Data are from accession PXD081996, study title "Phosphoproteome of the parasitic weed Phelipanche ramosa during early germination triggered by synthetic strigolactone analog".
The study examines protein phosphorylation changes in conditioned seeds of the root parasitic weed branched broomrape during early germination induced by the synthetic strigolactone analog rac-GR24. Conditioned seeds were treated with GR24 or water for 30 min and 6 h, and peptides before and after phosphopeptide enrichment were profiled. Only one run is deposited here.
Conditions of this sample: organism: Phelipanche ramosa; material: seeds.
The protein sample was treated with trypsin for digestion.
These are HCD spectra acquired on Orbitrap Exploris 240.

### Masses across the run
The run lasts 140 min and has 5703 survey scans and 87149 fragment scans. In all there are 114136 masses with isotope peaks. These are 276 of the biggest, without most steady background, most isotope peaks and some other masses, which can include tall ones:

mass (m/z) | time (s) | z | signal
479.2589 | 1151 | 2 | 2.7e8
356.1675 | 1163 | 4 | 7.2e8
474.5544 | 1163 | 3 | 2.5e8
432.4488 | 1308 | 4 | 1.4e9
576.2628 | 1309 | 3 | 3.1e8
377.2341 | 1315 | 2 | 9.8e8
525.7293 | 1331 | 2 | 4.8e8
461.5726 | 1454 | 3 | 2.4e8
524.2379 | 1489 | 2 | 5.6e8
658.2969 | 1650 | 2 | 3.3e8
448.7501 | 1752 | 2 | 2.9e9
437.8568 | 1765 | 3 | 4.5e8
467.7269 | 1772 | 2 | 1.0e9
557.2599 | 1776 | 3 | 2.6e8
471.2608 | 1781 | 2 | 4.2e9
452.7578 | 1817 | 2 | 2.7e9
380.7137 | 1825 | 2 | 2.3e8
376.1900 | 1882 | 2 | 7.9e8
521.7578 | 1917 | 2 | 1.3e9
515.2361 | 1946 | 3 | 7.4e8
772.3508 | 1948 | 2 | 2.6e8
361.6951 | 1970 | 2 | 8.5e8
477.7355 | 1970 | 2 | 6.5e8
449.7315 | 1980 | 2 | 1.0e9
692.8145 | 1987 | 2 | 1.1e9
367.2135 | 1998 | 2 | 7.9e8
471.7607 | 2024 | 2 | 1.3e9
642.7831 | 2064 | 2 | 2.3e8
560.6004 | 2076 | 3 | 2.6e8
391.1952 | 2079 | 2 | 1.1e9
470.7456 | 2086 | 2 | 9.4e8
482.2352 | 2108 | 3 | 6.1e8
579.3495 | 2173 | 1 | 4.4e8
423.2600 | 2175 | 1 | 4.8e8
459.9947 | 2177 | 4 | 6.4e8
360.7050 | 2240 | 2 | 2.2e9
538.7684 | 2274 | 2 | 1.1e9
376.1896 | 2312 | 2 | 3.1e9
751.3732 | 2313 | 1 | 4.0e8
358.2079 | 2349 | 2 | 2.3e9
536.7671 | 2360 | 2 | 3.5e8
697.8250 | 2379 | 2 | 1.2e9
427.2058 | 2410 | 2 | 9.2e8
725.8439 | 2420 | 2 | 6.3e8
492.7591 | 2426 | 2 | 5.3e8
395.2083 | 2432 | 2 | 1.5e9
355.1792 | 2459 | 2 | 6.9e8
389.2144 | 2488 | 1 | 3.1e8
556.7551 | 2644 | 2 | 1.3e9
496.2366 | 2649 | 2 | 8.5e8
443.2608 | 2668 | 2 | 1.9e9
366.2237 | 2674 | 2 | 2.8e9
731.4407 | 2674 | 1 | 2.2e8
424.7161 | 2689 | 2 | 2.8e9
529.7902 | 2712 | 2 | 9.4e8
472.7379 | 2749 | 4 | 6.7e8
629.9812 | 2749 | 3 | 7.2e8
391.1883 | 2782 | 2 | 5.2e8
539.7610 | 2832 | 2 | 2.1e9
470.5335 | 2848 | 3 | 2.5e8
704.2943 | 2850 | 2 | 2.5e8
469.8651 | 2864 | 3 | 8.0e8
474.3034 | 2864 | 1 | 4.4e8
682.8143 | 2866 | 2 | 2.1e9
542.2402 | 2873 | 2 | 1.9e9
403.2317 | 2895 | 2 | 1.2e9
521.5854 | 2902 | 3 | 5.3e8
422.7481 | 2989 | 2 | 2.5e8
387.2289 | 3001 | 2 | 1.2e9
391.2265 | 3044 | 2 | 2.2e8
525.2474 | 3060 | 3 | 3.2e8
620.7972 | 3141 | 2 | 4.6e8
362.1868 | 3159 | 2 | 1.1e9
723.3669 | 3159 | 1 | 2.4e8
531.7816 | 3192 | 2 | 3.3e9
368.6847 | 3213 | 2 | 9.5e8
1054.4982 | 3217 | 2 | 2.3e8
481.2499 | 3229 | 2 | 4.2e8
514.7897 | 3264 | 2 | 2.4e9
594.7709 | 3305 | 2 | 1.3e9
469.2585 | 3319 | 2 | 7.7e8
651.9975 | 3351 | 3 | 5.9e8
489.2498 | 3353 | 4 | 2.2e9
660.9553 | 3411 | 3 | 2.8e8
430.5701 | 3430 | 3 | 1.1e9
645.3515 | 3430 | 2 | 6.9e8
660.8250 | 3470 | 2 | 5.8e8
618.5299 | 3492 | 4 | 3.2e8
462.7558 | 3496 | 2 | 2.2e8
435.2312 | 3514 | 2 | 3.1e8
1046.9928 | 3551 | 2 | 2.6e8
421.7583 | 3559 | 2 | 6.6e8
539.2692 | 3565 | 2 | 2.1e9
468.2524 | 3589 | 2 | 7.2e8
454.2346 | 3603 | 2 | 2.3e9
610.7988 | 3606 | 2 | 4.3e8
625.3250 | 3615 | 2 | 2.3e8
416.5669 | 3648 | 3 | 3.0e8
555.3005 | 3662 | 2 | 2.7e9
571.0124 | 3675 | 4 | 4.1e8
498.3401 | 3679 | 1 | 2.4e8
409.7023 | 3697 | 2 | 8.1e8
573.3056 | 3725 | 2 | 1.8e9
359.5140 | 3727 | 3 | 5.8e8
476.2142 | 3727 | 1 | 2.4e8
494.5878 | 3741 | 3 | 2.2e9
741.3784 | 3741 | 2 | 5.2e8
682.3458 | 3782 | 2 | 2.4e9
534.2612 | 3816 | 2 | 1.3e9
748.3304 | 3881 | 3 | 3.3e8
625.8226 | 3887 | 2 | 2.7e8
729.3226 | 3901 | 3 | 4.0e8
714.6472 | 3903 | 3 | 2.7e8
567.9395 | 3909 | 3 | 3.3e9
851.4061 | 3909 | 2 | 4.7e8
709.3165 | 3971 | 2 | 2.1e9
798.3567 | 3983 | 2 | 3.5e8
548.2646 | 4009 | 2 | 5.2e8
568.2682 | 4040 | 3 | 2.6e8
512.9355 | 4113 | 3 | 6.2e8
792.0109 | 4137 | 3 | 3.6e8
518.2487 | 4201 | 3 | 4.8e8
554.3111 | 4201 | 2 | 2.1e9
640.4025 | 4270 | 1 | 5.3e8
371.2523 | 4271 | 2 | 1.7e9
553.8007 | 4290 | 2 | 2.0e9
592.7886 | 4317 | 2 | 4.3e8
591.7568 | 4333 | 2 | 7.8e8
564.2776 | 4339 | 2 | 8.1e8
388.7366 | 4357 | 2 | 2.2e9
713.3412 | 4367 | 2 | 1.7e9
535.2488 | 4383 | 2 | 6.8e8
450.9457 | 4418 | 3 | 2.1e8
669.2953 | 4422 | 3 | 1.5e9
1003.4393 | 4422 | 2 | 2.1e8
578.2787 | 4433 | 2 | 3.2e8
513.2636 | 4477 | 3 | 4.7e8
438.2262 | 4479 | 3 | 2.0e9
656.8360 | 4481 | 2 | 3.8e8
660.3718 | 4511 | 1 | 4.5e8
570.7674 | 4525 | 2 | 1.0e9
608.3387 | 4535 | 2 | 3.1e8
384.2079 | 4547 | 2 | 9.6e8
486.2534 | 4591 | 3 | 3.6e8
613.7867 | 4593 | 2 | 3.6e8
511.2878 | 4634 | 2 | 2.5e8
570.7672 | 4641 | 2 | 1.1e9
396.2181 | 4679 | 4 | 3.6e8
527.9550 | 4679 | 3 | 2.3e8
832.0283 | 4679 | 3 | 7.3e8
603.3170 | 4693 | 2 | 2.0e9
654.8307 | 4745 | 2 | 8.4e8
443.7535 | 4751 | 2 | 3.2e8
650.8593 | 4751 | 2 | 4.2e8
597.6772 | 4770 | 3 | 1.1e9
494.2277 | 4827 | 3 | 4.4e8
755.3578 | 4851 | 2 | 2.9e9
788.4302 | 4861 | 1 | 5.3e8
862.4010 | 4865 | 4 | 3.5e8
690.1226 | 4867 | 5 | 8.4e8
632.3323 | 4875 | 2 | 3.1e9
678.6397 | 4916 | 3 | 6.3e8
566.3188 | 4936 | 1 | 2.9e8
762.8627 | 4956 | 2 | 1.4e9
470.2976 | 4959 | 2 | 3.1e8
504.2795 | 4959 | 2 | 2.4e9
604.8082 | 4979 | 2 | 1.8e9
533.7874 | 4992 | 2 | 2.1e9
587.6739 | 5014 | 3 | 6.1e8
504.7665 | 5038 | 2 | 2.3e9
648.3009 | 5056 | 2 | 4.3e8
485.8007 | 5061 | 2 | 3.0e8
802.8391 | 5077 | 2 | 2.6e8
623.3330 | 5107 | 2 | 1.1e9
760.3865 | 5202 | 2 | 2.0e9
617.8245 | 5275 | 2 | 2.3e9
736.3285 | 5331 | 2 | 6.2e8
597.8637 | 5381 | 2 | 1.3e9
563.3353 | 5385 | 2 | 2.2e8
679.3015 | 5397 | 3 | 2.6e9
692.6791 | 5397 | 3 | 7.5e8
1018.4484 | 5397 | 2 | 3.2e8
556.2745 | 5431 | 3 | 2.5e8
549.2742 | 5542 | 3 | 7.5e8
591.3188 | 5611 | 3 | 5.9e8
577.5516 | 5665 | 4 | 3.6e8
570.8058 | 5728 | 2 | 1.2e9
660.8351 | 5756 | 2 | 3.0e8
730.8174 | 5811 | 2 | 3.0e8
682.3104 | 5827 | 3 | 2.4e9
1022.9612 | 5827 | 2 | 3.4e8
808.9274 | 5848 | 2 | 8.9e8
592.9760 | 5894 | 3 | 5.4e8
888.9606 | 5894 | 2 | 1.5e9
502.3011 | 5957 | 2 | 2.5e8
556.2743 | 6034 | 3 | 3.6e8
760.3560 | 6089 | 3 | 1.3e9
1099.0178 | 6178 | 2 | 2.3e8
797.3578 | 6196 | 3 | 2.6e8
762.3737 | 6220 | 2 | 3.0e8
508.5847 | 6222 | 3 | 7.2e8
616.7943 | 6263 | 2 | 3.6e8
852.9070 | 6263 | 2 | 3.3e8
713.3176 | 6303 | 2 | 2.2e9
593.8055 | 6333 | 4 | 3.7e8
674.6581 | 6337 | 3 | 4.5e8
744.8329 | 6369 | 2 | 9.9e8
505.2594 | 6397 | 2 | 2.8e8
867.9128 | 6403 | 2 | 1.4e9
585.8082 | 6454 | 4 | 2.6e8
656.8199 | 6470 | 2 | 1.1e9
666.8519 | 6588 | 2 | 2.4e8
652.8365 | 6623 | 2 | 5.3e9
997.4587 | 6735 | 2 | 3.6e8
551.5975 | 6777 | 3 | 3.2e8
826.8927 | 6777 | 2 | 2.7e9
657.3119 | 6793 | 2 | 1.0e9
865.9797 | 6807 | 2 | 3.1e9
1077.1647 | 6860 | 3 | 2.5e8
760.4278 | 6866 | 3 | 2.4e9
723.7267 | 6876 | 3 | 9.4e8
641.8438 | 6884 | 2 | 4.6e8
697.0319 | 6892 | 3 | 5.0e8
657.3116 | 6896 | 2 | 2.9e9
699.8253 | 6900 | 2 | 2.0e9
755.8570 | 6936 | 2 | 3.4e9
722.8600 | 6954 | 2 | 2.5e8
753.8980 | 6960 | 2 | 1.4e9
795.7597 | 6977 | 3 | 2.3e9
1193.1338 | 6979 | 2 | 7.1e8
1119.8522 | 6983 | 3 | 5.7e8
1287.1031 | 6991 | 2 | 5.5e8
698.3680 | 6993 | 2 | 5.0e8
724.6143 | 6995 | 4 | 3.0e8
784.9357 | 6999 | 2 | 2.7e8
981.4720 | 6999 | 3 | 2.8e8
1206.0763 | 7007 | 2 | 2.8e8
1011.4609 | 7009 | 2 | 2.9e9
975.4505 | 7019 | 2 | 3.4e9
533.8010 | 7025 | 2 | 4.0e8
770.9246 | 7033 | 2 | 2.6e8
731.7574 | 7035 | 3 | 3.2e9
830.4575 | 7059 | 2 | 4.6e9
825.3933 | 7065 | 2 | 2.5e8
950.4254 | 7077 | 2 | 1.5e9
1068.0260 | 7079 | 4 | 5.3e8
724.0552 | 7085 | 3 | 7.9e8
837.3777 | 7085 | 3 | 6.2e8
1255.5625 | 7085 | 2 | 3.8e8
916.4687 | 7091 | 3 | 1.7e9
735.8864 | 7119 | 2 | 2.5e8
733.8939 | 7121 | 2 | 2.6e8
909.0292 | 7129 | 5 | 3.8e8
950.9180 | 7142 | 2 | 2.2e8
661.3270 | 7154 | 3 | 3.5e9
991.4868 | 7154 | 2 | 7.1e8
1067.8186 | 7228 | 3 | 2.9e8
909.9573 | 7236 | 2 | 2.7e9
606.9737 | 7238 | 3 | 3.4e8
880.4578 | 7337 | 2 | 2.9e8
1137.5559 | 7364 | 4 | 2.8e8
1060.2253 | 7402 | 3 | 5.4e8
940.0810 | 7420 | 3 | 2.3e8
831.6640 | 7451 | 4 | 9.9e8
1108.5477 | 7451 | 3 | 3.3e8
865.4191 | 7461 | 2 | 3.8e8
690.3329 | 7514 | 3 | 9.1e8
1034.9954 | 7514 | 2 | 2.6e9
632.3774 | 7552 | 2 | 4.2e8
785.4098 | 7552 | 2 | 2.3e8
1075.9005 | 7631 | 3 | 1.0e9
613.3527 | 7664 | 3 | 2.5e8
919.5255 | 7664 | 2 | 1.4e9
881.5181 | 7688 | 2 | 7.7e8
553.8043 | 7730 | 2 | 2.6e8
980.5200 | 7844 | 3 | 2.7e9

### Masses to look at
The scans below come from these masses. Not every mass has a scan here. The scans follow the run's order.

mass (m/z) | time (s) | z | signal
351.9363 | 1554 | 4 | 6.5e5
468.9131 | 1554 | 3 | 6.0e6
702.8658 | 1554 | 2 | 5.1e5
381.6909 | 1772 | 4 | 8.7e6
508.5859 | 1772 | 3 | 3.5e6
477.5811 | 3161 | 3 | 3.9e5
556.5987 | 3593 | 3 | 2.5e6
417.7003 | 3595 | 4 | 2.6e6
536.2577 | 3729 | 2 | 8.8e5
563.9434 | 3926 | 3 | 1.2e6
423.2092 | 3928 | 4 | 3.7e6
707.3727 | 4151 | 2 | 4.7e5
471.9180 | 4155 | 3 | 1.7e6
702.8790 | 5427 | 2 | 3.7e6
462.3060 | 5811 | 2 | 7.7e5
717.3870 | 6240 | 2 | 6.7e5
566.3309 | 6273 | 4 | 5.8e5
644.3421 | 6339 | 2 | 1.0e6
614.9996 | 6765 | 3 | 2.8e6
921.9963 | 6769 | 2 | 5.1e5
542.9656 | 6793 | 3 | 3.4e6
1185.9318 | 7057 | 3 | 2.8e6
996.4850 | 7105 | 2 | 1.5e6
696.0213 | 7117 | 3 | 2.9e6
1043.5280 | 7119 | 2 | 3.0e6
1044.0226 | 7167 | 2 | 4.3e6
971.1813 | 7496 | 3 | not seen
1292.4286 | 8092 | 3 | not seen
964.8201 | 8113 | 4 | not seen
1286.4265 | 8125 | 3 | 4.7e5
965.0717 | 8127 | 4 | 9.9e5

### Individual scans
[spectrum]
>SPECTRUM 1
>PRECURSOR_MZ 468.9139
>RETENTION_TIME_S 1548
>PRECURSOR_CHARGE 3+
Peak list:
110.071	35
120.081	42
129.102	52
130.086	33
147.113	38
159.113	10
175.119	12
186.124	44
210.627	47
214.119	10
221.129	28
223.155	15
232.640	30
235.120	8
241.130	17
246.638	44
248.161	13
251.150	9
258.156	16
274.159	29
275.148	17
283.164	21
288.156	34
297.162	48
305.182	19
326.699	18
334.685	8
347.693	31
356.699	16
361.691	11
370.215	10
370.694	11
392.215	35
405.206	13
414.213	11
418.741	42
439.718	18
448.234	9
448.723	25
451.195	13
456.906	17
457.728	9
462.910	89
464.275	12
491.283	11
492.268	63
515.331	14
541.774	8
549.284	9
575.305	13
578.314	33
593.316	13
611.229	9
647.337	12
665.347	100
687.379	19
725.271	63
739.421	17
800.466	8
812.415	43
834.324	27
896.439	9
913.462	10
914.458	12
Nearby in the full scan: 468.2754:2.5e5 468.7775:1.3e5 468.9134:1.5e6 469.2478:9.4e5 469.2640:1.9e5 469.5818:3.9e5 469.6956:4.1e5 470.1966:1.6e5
Best candidate: TRPHTFSSVSGTK
Probability correct: 99%
Assignments:
imm. H	110.07
imm. F	120.08
y1-H2O	129.10
y1-NH3	130.09
y1	147.11
PH internal	235.12
b2-NH3	241.13
b4^2	246.64
y2	248.16
b2	258.16
y3-NH3	288.16
b5^2	297.16
y3	305.18
b6-H2O^2	361.69
b6^2	370.69
y4	392.22
b7-H2O^2	405.21
b7^2	414.21
y9-H2O^2	448.23
b8-H2O^2	448.72
b8^2	457.73
precursor-H2O^3	462.91
a4	464.28
y5	491.28
b4	492.27
b10-H2O^2	541.77
b5-H2O	575.31
y6	578.31
b5	593.32
y7-H2O	647.34
y7	665.35
y8	812.42
b8-H2O	896.44
y9	913.46

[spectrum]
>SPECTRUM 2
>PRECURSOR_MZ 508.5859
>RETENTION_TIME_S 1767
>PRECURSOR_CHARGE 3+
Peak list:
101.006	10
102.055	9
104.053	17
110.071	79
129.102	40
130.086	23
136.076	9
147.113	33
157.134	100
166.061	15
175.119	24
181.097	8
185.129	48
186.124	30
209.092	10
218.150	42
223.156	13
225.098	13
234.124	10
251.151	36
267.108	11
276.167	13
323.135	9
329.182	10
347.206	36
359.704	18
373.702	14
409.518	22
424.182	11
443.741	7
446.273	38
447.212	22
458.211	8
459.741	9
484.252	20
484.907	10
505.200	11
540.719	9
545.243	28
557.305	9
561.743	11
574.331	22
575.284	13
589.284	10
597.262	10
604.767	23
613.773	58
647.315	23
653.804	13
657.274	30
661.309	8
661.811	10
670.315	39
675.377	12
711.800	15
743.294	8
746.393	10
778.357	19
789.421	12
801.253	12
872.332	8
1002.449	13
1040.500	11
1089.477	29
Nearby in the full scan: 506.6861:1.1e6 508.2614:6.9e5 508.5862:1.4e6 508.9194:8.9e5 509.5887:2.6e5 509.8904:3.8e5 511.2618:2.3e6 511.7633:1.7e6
Best candidate: ALLHSSHMYHEAK
Probability correct: 99%
Assignments:
imm. E	102.06
imm. M	104.05
imm. H	110.07
y1-H2O	129.10
y1-NH3	130.09
imm. Y	136.08
y1	147.11
a2	157.13
b2	185.13
y2	218.15
LH-CO internal	223.16
HS internal	225.10
LH internal	251.15
HE internal	267.11
y3-H2O	329.18
b7^2	373.70
y10^3	409.52
y11^3	447.21
y7^2	458.21
y4	484.25
y12^3	484.91
y9^2	545.24
b10^2	589.28
y10-H2O^2	604.77
y10^2	613.77
y5	647.32
b11^2	653.80
y11-H2O^2	661.31
y11-H2O^2 isotope	661.81
y11^2	670.32
b7	746.39
y6	778.36
y8	1002.45
b9	1040.50
y9	1089.48

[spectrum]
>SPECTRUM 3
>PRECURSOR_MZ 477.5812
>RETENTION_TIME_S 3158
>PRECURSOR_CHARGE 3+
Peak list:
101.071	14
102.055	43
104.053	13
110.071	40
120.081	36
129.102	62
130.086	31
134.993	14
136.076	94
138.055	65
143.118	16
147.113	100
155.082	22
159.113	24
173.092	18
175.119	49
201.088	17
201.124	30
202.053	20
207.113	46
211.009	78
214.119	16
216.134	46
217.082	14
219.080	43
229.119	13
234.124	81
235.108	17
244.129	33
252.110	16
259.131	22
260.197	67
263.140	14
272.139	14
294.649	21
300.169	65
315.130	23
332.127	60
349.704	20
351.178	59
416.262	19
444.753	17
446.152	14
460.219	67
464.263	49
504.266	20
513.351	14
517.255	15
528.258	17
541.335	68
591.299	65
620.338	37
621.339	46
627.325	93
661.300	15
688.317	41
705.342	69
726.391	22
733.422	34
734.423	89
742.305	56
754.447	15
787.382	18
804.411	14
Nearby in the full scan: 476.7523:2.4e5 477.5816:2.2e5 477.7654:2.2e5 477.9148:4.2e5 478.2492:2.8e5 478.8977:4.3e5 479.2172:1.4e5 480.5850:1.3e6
Best candidate: VNHIYVNSEDIK
Probability correct: 99%
Assignments:
imm. E	102.06
imm. H	110.07
y1-H2O	129.10
y1-NH3	130.09
imm. Y	136.08
y1	147.11
b2	214.12
y2	260.20
b3	351.18
NSED internal	446.15
b4	464.26
y4	504.27
NHIY internal	528.26
y5	591.30
b5	627.33
y6-NH3	688.32
y6	705.34
b6	726.39
y7-NH3	787.38
y7	804.41

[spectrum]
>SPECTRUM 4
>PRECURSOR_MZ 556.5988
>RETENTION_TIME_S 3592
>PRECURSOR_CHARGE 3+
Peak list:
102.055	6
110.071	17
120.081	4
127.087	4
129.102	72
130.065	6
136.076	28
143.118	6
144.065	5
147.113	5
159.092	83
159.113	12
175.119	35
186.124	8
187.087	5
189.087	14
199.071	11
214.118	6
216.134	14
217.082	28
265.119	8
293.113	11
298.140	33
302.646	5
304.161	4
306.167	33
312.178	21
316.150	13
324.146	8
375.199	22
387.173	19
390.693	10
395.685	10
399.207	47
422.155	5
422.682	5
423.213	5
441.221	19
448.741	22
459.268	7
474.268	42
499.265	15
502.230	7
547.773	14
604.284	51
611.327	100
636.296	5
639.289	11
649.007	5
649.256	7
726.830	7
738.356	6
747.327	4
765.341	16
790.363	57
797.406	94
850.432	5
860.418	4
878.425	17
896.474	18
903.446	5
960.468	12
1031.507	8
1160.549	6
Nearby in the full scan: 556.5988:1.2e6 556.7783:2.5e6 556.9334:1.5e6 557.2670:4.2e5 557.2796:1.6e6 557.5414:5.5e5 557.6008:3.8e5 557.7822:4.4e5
Best candidate: SKYEEAGIWYEHR
Probability correct: 99%
Assignments:
imm. E	102.06
imm. H	110.07
imm. Y	136.08
imm. W	159.09
y1	175.12
b2	216.13
y4^2	302.65
y2	312.18
y5-NH3^2	387.17
y5^2	395.69
YEE internal	422.16
y3-H2O	423.21
y3	441.22
y4	604.28
y10-H2O^2	636.30
y11^2	726.83
b7	765.34
y5	790.36
a8	850.43
b8-H2O	860.42
b8	878.43
y6	903.45
y7	960.47
y8	1031.51
y9	1160.55

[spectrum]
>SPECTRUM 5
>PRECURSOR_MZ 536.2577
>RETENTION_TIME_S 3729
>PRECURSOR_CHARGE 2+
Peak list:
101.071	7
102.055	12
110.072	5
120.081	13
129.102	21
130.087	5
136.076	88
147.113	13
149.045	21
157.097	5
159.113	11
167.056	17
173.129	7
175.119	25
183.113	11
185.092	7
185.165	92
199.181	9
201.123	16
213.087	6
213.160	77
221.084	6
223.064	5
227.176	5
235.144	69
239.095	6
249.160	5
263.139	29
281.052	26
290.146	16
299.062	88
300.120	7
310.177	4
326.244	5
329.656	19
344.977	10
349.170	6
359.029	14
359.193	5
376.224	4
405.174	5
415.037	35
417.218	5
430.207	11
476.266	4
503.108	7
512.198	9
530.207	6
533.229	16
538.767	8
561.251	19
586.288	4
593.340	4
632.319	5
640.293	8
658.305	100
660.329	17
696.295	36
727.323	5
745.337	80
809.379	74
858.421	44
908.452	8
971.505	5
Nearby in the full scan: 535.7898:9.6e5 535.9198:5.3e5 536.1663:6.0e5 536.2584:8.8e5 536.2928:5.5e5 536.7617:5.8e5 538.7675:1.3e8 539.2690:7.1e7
Best candidate: YVLYQDDR
Probability correct: 99%
Assignments:
imm. Q	101.07
imm. Y	136.08
y1	175.12
a2	235.14
b2	263.14
y2	290.15
b3	376.22
y3	405.17
y4	533.23
y5	696.30
y6	809.38
y7	908.45

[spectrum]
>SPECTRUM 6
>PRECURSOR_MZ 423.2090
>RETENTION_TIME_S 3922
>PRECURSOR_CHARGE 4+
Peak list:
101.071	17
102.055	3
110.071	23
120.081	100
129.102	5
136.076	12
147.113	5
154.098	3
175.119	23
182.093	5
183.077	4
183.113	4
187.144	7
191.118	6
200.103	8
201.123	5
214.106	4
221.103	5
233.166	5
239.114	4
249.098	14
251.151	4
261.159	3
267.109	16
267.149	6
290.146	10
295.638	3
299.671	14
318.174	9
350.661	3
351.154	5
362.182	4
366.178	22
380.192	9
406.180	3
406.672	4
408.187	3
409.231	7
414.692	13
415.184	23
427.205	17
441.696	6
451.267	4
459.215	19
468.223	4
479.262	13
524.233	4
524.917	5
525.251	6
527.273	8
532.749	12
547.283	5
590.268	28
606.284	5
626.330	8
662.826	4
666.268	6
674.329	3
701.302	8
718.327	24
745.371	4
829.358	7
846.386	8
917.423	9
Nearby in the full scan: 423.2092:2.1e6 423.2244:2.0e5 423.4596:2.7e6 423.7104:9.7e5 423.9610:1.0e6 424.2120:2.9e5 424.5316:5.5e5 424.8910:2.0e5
Best candidate: VEHLFFAQQYHDR
Probability correct: 99%
Assignments:
imm. Q	101.07
imm. E	102.06
imm. H	110.07
imm. F	120.08
imm. Y	136.08
y1	175.12
AQ internal	200.10
a2	201.12
y3^2	214.11
LF-CO internal	233.17
EH-CO internal	239.11
EH-H2O internal	249.10
HL internal	251.15
LF internal	261.16
EH internal	267.11
y2	290.15
y4^2	295.64
y5-H2O^2	350.66
y5-NH3^2	351.15
EHL-H2O internal	362.18
b3	366.18
EHL internal	380.19
y6-H2O^2	414.69
y6-NH3^2	415.18
y3	427.21
a4	451.27
y7^2	459.22
b4	479.26
y8-NH3^2	524.23
y8^2	532.75
y4	590.27
y9^2	606.28
b5	626.33
y10^2	662.83
y5-NH3	701.30
y5	718.33
y6-NH3	829.36
y6	846.39
y7	917.42

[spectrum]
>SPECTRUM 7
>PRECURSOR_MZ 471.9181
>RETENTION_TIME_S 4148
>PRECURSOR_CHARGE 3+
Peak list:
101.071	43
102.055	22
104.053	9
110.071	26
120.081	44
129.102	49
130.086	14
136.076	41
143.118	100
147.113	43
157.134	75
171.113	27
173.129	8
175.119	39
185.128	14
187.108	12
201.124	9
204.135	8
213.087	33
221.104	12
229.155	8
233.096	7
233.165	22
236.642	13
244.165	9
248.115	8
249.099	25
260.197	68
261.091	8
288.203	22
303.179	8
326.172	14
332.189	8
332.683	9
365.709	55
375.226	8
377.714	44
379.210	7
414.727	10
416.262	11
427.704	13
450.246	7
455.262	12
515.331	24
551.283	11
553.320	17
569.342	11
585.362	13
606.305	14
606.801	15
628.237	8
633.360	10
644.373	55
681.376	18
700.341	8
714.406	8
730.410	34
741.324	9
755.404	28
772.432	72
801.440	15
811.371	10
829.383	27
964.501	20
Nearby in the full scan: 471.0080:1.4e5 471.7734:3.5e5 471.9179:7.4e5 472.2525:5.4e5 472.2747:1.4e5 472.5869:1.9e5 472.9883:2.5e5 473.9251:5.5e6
Best candidate: ALQHYSELPDIK
Probability correct: 99%
Assignments:
imm. Q	101.07
imm. E	102.06
imm. H	110.07
y1-H2O	129.10
y1-NH3	130.09
imm. Y	136.08
y1	147.11
a2	157.13
b2	185.13
y4^2	236.64
y2	260.20
LPD internal	326.17
y3	375.23
LQH internal	379.21
b4	450.25
y9^2	551.28
y5	585.36
y10-H2O^2	606.31
y10-NH3^2	606.80
b6	700.34
y6	714.41
y7	801.44
b7-H2O	811.37
b7	829.38
y8	964.50

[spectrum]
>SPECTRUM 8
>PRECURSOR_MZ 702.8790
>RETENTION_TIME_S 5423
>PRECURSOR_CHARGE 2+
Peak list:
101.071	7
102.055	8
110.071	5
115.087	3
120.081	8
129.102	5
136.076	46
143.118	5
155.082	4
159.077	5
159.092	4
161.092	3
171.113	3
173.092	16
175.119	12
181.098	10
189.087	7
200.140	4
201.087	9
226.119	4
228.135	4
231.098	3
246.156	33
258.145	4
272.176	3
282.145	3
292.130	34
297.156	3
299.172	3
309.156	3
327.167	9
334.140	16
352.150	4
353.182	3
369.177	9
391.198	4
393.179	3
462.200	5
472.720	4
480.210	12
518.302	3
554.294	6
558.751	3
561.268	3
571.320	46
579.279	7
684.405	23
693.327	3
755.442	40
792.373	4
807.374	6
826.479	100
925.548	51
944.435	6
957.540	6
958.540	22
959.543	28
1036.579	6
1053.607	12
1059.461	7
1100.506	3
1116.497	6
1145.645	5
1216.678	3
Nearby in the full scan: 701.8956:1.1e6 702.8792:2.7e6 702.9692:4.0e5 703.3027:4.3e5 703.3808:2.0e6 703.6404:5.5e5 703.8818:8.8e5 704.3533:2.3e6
Best candidate: STYQVAALPLN(deam)AR
Probability correct: 95%
Assignments:
imm. Q	101.07
imm. Y	136.08
VA-CO internal	143.12
a2	161.09
VA internal	171.11
y1	175.12
b2	189.09
QV-CO internal	200.14
QV internal	228.14
y2	246.16
YQ internal	292.13
QVA internal	299.17
b3-H2O	334.14
b3	352.15
YQV internal	391.20
TYQ internal	393.18
b4-H2O	462.20
b4	480.21
y5-NH3	554.29
b5-H2O	561.27
y5	571.32
b5	579.28
y6	684.41
y7	755.44
y8	826.48
y9	925.55
y10-NH3	1036.58
y10	1053.61
y11	1216.68

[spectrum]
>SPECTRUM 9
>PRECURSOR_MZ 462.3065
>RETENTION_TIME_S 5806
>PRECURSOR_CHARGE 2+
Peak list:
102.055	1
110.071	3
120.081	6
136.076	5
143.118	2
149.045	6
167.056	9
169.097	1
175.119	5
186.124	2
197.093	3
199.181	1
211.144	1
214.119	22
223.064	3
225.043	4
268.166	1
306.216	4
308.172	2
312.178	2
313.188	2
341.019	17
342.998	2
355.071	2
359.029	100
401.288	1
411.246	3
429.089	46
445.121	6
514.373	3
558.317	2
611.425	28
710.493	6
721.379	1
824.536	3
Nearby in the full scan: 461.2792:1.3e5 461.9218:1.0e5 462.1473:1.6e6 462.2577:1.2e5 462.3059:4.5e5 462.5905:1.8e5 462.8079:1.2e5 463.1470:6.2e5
Best candidate: VNVPLLLR
Probability correct: 99%
Assignments:
y1	175.12
a2	186.12
b2-NH3	197.09
b2	214.12
y5^2	306.22
b3	313.19
y3	401.29
y4	514.37
y5	611.43
y6	710.49
y7	824.54

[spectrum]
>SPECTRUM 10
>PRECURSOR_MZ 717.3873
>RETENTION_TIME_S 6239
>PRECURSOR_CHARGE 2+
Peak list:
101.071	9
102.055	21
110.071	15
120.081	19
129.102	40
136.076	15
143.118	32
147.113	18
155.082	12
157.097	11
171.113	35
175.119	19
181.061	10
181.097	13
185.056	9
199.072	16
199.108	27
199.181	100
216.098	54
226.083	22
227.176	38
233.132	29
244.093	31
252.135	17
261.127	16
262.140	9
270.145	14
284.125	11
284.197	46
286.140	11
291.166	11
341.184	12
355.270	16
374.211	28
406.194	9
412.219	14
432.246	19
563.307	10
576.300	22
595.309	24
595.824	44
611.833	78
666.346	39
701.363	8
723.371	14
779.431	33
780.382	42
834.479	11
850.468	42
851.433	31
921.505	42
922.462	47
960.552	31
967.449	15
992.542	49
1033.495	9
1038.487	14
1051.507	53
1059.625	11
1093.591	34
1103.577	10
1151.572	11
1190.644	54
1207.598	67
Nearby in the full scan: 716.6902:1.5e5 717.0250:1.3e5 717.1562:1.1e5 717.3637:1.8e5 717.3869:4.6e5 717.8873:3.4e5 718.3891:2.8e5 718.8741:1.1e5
Best candidate: LIGVEAAGFGIDSGK
Probability correct: 50%
Alternative assignments: LIGVEAAGFGLDSGK - 50%
Assignments under the best match:
imm. E	102.06
imm. F	120.08
y1-H2O	129.10
y1	147.11
a2	199.18
b2	227.18
b3	284.20
GVE internal	286.14
y3	291.17
y4	406.19
y6	576.30
y7	723.37
y9	851.43
y10	922.46
y11-H2O	1033.50
y11	1051.51
y13	1207.60

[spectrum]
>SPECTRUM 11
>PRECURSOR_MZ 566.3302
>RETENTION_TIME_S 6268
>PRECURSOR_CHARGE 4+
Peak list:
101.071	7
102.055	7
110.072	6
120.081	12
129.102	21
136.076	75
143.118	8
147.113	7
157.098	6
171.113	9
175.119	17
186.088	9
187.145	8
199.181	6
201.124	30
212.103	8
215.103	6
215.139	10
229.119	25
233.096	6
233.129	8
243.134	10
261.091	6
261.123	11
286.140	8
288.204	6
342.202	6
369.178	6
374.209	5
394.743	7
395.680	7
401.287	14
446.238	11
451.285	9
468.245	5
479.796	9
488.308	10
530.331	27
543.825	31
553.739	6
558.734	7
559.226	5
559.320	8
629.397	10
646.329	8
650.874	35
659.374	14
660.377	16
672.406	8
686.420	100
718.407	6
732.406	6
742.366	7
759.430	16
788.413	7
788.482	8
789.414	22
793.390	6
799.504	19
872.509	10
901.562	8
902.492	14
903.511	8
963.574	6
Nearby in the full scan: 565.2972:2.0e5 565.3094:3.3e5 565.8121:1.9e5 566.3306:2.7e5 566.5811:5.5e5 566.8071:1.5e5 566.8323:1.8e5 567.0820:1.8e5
Best candidate: VGKPHVAVQGIVDYLGVEILR
Probability correct: 99%
Assignments:
imm. Q	101.07
imm. E	102.06
imm. H	110.07
a2	129.10
imm. Y	136.08
VA-CO internal	143.12
b2	157.10
VA internal	171.11
y1	175.12
QG internal	186.09
VE-CO internal	201.12
VD internal	215.10
EI-CO internal	215.14
VE internal	229.12
EI internal	243.13
GVE internal	286.14
y2	288.20
VEI internal	342.20
b8^2	394.74
y3	401.29
y4	530.33
b11^2	543.83
y5	629.40
b13^2	650.87
y6	686.42
b14^2	732.41
b8	788.48
y7	799.50
y16^2	872.51

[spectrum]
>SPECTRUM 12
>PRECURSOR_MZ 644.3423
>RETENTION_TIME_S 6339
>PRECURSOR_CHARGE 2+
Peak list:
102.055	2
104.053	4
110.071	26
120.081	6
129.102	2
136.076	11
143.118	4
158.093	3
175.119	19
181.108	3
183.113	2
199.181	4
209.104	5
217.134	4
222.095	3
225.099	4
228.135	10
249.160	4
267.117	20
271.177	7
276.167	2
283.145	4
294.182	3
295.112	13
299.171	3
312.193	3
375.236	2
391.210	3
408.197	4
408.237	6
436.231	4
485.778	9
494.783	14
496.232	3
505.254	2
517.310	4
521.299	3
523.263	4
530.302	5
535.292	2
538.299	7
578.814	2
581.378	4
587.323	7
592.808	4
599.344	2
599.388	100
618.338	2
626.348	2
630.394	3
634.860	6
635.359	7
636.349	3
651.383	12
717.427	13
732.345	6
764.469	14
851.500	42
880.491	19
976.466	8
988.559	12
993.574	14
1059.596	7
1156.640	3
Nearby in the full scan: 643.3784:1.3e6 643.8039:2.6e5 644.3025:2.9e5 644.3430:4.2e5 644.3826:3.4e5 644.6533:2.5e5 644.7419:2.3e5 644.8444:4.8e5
Best candidate: MYLYSLTLQR
Probability correct: 99%
Assignments:
imm. M	104.05
imm. Y	136.08
y1-NH3	158.09
y1	175.12
a2	267.12
b2	295.11
b3	408.20
y4	517.31
y5	630.39
y6	717.43
y7	880.49
y8	993.57
y9	1156.64

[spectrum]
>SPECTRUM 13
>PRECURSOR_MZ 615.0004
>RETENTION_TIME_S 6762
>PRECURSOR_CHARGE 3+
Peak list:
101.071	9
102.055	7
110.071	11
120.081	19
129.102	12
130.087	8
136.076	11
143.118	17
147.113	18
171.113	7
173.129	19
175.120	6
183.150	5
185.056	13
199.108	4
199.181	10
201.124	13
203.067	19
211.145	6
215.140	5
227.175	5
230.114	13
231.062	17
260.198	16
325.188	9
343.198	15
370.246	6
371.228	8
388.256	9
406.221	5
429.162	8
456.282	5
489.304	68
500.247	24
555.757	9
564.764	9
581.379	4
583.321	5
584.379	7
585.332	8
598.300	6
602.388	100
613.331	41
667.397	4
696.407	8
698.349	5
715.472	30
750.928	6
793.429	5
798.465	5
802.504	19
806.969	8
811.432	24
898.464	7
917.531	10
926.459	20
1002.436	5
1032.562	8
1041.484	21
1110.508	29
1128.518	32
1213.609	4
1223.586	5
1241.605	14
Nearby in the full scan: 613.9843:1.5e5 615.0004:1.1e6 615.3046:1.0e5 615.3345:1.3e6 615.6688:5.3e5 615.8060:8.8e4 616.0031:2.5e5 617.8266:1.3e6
Best candidate: DDLRLPTDESLLSQIK
Probability correct: 99%
Assignments:
imm. Q	101.07
imm. E	102.06
y1-H2O	129.10
y1-NH3	130.09
y1	147.11
a2	203.07
b2	231.06
y2	260.20
y3-H2O	370.25
y3-NH3	371.23
y3	388.26
b7^2	406.22
b4	500.25
b5	613.33
b7-H2O	793.43
y14^2	806.97
b7	811.43
a8	898.46
y8	917.53
b8	926.46
y9	1032.56

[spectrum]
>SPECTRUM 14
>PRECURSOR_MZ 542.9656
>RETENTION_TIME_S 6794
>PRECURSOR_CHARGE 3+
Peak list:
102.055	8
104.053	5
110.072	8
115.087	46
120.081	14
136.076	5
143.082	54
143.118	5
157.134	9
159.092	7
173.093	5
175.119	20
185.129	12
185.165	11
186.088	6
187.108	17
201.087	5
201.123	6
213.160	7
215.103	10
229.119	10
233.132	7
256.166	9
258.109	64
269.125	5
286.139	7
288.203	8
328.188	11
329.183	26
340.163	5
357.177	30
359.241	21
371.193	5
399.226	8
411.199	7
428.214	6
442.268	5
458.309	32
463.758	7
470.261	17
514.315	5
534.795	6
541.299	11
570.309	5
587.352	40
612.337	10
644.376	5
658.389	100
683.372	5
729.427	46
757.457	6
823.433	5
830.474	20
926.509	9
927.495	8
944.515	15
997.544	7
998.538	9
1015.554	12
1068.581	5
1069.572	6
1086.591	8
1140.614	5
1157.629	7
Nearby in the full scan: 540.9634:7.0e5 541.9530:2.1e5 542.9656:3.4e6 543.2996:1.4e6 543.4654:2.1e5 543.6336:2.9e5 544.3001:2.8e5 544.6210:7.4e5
Best candidate: AADVLAAANTAAEVALR
Probability correct: 80%
Alternative assignments: AADVIAAANTAAEVALR - 15%
Assignments under the best match:
imm. E	102.06
a2	115.09
b2	143.08
LA-CO internal	157.13
TA internal	173.09
y1	175.12
LA internal	185.13
VL-CO internal	185.17
AN internal	186.09
DV-CO internal	187.11
AE internal	201.09
EV-CO internal	201.12
VL internal	213.16
DV internal	215.10
EV internal	229.12
LAA internal	256.17
b3	258.11
ADV internal	286.14
y2	288.20
DVL internal	328.19
a4	329.18
b4	357.18
y3	359.24
AAEV internal	371.19
ADVL internal	399.23
a5	442.27
y4	458.31
y9-H2O^2	463.76
b5	470.26
y11-H2O^2	534.80
b6	541.30
y12-H2O^2	570.31
y5	587.35
b7	612.34
y6	658.39
b8	683.37
y7	729.43
y8	830.47
y9-H2O	926.51
y9-NH3	927.50
y9	944.52
y10-H2O	997.54
y10	1015.55
y11-H2O	1068.58
y11-NH3	1069.57
y11	1086.59
y12	1157.63

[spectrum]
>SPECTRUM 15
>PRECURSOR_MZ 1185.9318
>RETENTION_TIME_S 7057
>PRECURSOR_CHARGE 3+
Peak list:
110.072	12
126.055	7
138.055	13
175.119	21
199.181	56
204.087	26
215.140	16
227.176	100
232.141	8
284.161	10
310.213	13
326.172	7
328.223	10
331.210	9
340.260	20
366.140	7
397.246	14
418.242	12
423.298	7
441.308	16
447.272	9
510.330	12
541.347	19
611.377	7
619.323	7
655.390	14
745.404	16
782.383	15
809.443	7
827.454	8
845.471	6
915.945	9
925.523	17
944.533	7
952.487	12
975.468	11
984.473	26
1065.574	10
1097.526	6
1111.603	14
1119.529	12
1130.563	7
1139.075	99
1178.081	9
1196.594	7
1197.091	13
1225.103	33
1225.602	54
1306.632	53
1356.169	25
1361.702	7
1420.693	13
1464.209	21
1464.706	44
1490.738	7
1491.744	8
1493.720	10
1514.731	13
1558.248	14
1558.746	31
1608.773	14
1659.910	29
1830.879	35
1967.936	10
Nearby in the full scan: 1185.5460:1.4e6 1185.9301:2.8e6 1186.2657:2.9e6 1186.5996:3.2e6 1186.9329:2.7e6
Best candidate: ILLTSTSEVYGDPLEHPQTEAYWGNVNPIGVR
Probability correct: 99%
Assignments:
imm. H	110.07
y1	175.12
a2	199.18
LT internal	215.14
b2	227.18
LLT-H2O internal	310.21
DPL internal	326.17
LLT internal	328.22
y3	331.21
b3	340.26
b4-H2O	423.30
b4	441.31
b5-H2O	510.33
y5	541.35
b6-H2O	611.38
y6	655.39
b8-H2O	827.45
b8	845.47
y9	925.52
b9	944.53
b20-NH3^2	1097.53
y10	1111.60
y20-NH3^2	1130.56
y20^2	1139.08
y21^2	1196.59
y21^2 isotope	1197.09
y22^2	1225.10
y22^2 isotope	1225.60
y23^2	1306.63
y24^2	1356.17
y25^2	1420.69
y26^2	1464.21
y26^2 isotope	1464.71
y27^2	1514.73
y28^2	1558.25
y28^2 isotope	1558.75
y29^2	1608.77

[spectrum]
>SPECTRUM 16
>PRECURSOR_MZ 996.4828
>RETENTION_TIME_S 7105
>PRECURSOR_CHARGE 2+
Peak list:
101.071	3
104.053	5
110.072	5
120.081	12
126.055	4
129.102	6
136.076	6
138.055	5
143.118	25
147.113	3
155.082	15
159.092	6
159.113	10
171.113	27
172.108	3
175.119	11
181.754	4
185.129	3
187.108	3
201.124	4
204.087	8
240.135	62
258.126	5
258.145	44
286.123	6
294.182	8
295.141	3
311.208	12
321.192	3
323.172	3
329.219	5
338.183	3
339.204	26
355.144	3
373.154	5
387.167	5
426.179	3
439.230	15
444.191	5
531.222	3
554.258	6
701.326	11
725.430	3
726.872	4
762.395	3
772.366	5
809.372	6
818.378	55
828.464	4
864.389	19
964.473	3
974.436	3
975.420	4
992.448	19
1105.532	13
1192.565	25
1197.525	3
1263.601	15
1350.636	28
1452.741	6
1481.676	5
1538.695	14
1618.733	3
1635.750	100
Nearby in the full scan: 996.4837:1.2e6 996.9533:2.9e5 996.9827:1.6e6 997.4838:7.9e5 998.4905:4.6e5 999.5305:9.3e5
Best candidate: GISVPGMSASLQYFDTYR
Probability correct: 99%
Assignments:
imm. Q	101.07
imm. M	104.05
imm. F	120.08
imm. Y	136.08
a2	143.12
PG internal	155.08
SV-CO internal	159.11
b2	171.11
y1	175.12
SV internal	187.11
IS internal	201.12
b3-H2O	240.14
b3	258.15
PGM internal	286.12
y2	338.18
b4-H2O	339.20
PGMS internal	373.15
y3	439.23
PGMSA internal	444.19
PGMSAS internal	531.22
y4	554.26
y5	701.33
y14-H2O^2	809.37
y14^2	818.38
y6	864.39
y7-H2O	974.44
y7-NH3	975.42
y7	992.45
y8	1105.53
y9	1192.57
y10	1263.60
y11	1350.64
y12	1481.68
y13	1538.70
y14-NH3	1618.73
y14	1635.75

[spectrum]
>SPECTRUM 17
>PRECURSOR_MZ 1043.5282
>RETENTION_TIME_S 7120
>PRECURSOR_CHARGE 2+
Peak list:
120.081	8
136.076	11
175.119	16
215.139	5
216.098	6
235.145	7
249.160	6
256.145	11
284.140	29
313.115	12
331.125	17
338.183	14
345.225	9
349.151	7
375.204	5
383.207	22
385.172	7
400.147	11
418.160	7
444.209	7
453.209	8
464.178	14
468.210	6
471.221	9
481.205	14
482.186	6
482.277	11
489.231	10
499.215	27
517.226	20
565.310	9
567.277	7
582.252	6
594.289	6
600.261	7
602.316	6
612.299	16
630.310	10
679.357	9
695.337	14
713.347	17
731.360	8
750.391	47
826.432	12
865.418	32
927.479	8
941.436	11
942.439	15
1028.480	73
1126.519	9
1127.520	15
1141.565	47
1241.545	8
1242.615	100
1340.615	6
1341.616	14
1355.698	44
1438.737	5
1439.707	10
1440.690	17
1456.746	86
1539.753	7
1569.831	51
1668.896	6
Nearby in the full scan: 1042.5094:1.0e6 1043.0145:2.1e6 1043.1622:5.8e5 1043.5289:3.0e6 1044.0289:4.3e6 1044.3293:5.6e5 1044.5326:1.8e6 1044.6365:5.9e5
Best candidate: GGTDSIISLTLYDANGYGIR
Probability correct: 95%
Assignments:
imm. Y	136.08
y1	175.12
LT internal	215.14
b3	216.10
b4-H2O	313.12
b4	331.13
y3	345.23
b5-H2O	400.15
b5	418.16
YDAN internal	464.18
y5	565.31
y6	679.36
b8-H2O	713.35
b8	731.36
y7	750.39
b9-H2O	826.43
y8	865.42
b10-H2O	927.48
y9	1028.48
y10	1141.57
y11	1242.62
y12	1355.70
y15	1668.90

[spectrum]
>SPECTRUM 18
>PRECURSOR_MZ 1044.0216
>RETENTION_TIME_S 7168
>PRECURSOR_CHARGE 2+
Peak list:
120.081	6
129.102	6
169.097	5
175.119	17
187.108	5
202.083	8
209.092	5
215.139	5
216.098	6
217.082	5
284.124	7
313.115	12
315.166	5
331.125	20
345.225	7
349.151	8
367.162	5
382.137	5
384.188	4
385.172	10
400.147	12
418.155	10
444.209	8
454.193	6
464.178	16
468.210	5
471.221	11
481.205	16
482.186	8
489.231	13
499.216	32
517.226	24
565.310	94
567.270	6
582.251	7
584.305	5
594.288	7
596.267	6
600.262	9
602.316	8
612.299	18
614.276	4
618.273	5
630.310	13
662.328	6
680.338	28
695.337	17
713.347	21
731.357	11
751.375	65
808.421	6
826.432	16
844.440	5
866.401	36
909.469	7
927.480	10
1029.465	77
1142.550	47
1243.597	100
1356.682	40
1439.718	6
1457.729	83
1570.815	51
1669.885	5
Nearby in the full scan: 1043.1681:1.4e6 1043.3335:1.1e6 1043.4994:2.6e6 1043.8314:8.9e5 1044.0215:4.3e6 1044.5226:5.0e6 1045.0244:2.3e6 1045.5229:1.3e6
Compared with scan 17, this peptide measures about 0.99 Da heavier. The peaks in common include that scan's b3, b4, b5, b8, y1, y3 and y5. Moved by the same mass: scan 17's y6 to 680.34, y7 to 751.38, y8 to 866.40, y9 to 1029.47, y10 to 1142.55.
Best candidate: GGTDSIISLTLYDAN(deam)GYGIR
Probability correct: 65%
Alternative assignments: GGTDSISILTLYDAN(deam)GYGIR - 35%
Assignments under the best match:
y1	175.12
LT internal	215.14
b3	216.10
TD internal	217.08
b4-H2O	313.12
b4	331.13
y3	345.23
b5-H2O	400.15
b5	418.16
y5	565.31
y6	680.34
b8-H2O	713.35
b8	731.36
y7	751.38
b9-H2O	826.43
b9	844.44
y8	866.40
b10-H2O	927.48
y9	1029.47
y10	1142.55
y11	1243.60
y12	1356.68
y15	1669.89

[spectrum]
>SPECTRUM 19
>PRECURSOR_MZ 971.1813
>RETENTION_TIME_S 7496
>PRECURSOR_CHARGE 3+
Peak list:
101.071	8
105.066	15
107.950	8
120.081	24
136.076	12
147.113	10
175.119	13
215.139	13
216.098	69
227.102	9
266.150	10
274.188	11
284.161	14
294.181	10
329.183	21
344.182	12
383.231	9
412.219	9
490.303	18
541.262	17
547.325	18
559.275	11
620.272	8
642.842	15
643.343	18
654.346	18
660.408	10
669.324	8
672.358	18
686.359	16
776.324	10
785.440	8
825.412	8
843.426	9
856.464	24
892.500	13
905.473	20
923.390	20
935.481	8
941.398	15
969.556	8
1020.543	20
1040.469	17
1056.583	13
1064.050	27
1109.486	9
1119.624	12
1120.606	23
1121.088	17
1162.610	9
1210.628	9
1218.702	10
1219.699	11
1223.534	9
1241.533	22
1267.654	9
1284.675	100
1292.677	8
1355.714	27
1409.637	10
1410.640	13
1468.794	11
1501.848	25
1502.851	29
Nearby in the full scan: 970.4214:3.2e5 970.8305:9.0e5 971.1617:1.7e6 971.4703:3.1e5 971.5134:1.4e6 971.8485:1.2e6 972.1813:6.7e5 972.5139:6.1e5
Best candidate: SQLTELISGLASQDLAPMSLGLSHSLSR
Probability correct: 99%
Assignments:
imm. Q	101.07
y1	175.12
LT internal	215.14
b2	216.10
b3	329.18
LTE internal	344.18
b4-H2O	412.22
b5-H2O	541.26
b5	559.28
y12^2	642.84
y12^2 isotope	643.34
b6-H2O	654.35
b6	672.36
y6	686.36
b7	785.44
y8	856.46
y18^2	935.48
y9	969.56
y10	1056.58
y21^2	1064.05
y12-NH3	1267.65
y12	1284.68
y13	1355.71
y14	1468.79

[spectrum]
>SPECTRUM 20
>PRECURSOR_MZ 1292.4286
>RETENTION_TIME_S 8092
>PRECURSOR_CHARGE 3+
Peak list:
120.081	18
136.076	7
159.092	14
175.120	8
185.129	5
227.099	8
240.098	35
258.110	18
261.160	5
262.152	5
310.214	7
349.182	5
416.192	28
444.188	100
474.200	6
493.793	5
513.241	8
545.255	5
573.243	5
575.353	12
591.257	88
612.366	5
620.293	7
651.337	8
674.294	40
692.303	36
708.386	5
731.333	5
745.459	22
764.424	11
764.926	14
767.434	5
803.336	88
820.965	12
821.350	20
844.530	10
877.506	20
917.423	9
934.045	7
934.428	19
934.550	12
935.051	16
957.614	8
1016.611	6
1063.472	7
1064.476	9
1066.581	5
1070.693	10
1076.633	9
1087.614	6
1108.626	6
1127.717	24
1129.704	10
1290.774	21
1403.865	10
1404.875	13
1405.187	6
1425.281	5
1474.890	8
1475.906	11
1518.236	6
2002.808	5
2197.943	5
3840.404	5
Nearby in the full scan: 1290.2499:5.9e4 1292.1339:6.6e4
Best candidate: ANAQQPKLFVGM(ox)ILILIFAEALALYGLIVGIILSSR selected as M+3
Probability correct: 95%
Assignments:
imm. F	120.08
imm. Y	136.08
y1	175.12
b3-NH3	240.10
y2	262.15
y3	349.18
b5	513.24
y5	575.35
b12^2	651.34
y7	745.46
b14^2	764.42
b14^2 isotope	764.93
b15^2	820.97
y8	844.53
b16^2	877.51
b17^2	934.05
b17^2 isotope	934.55
b17^2 2nd isotope	935.05
y9	957.61
y10	1070.69
y11	1127.72
y12	1290.77
y13	1403.87
y13 isotope	1404.88
y14	1474.89
y14 isotope	1475.91

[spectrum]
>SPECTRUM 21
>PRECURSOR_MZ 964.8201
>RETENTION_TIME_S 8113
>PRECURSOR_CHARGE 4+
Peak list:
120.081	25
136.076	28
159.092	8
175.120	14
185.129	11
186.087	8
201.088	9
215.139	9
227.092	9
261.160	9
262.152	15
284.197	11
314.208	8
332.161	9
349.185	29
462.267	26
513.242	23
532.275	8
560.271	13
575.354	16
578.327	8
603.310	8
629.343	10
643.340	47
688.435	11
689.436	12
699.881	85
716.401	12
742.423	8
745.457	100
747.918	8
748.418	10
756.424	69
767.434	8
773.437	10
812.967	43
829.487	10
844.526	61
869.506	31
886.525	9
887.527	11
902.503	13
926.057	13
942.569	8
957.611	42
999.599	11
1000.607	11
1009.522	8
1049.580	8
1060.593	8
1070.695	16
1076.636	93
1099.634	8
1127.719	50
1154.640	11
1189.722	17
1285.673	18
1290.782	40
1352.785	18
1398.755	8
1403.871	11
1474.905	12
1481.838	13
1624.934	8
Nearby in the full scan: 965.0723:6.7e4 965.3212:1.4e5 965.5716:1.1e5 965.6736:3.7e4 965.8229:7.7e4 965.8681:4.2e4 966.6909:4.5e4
Best candidate: ANAQQPKLFVGMILILIFAEALALYGLIVGIILSSR
Probability correct: 99%
Assignments:
imm. F	120.08
imm. Y	136.08
y1	175.12
AL internal	185.13
b2	186.09
AE internal	201.09
LF internal	261.16
y2	262.15
GLI internal	284.20
ILS internal	314.21
y3-NH3	332.16
y3	349.19
y4	462.27
b5	513.24
y5	575.35
b12^2	643.34
y6	688.44
b13^2	699.88
y7	745.46
b14-NH3^2	747.92
b14-NH3^2 isotope	748.42
b14^2	756.42
b15^2	812.97
y8	844.53
b16^2	869.51
b17^2	926.06
y9	957.61
b18^2	999.60
y10	1070.70
b20^2	1099.63
y11	1127.72
b11	1154.64
b12	1285.67
y12	1290.78
b13	1398.76
y13	1403.87
y14	1474.91
b15	1624.93

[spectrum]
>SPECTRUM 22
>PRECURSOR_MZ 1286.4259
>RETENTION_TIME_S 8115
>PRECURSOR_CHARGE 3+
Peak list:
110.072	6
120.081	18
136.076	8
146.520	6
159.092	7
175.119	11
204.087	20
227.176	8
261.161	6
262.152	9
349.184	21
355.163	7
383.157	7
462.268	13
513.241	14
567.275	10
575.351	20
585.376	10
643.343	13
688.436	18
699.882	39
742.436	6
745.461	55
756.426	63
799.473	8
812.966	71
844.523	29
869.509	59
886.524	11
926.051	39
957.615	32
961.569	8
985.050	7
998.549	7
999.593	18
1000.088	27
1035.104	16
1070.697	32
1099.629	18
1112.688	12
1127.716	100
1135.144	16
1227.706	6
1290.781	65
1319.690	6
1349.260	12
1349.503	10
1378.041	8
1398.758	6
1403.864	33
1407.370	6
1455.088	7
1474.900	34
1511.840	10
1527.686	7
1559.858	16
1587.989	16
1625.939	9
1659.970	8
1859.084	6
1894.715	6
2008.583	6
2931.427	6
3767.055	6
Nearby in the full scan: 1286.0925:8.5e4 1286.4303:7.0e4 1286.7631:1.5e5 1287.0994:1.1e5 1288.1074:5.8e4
Best candidate: ANAQQPKLFVGMILILIFAEALALYGLIVGIILSSR selected as M+1
Probability correct: 90%
Assignments:
imm. F	120.08
imm. Y	136.08
y1	175.12
IL internal	227.18
LF internal	261.16
y2	262.15
y3	349.18
y4	462.27
b5	513.24
y5	575.35
PKLFV internal	585.38
b12^2	643.34
y6	688.44
b13^2	699.88
y7	745.46
b14^2	756.43
b15^2	812.97
y8	844.52
b16^2	869.51
b17^2	926.05
y9	957.62
b9	998.55
b18^2	999.59
b18^2 isotope	1000.09
b19^2	1035.10
y10	1070.70
b20^2	1099.63
y11	1127.72
b21^2	1135.14
y12	1290.78
b13	1398.76
y13	1403.86
y14	1474.90
b14	1511.84
y15	1587.99

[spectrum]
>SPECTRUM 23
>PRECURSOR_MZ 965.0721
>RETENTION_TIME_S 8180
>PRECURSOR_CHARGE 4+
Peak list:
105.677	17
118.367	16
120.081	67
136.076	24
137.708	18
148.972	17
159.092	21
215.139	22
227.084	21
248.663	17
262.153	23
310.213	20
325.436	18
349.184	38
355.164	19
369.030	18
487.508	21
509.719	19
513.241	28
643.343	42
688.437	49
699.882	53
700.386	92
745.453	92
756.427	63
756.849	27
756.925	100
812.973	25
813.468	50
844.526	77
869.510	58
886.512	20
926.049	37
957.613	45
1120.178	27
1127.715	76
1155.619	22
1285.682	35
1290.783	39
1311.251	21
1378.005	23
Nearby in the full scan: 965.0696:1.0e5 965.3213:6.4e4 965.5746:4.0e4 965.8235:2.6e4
Best candidate: ANAQQPKLFVGMILILIFAEALALYGLIVGIILSSR selected as M+1
Probability correct: 90%
Assignments:
imm. F	120.08
imm. Y	136.08
y2	262.15
y3	349.18
b5	513.24
b12^2	643.34
y6	688.44
b13^2	699.88
b13^2 isotope	700.39
y7	745.45
b14^2	756.43
b14^2 isotope	756.93
b15^2	812.97
b15^2 isotope	813.47
y8	844.53
b16^2	869.51
b17^2	926.05
y9	957.61
y11	1127.72
b12	1285.68
y12	1290.78

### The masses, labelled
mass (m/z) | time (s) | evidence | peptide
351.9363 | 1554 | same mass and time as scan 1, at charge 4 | TRPHTFSSVSGTK
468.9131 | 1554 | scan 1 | TRPHTFSSVSGTK
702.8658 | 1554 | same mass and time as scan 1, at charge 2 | TRPHTFSSVSGTK
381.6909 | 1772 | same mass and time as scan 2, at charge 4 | ALLHSSHMYHEAK
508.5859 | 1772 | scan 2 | ALLHSSHMYHEAK
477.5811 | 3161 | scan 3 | VNHIYVNSEDIK
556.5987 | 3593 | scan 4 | SKYEEAGIWYEHR
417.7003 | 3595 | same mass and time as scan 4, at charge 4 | SKYEEAGIWYEHR
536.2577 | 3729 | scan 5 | YVLYQDDR
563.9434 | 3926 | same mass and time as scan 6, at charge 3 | VEHLFFAQQYHDR
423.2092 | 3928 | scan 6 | VEHLFFAQQYHDR
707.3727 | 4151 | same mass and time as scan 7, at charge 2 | ALQHYSELPDIK
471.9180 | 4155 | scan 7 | ALQHYSELPDIK
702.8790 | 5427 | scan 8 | STYQVAALPLN(deam)AR
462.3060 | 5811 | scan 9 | VNVPLLLR
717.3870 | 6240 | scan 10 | LIGVEAAGFGIDSGK (I or L uncertain)
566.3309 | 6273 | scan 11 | VGKPHVAVQGIVDYLGVEILR
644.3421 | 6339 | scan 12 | MYLYSLTLQR
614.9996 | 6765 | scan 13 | DDLRLPTDESLLSQIK
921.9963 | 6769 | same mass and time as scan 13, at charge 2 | DDLRLPTDESLLSQIK
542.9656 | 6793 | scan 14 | AADVLAAANTAAEVALR (I or L uncertain)
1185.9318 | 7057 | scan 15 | ILLTSTSEVYGDPLEHPQTEAYWGNVNPIGVR
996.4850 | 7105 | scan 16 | GISVPGMSASLQYFDTYR
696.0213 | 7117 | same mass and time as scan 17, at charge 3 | GGTDSIISLTLYDANGYGIR
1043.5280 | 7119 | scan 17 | GGTDSIISLTLYDANGYGIR
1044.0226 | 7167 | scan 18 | GGTDSIISLTLYDAN(deam)GYGIR (uncertain)
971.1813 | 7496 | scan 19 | SQLTELISGLASQDLAPMSLGLSHSLSR
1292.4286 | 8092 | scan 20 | ANAQQPKLFVGM(ox)ILILIFAEALALYGLIVGIILSSR selected as M+3
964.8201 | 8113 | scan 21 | ANAQQPKLFVGMILILIFAEALALYGLIVGIILSSR
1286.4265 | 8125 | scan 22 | ANAQQPKLFVGMILILIFAEALALYGLIVGIILSSR selected as M+1
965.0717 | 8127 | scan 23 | ANAQQPKLFVGMILILIFAEALALYGLIVGIILSSR selected as M+1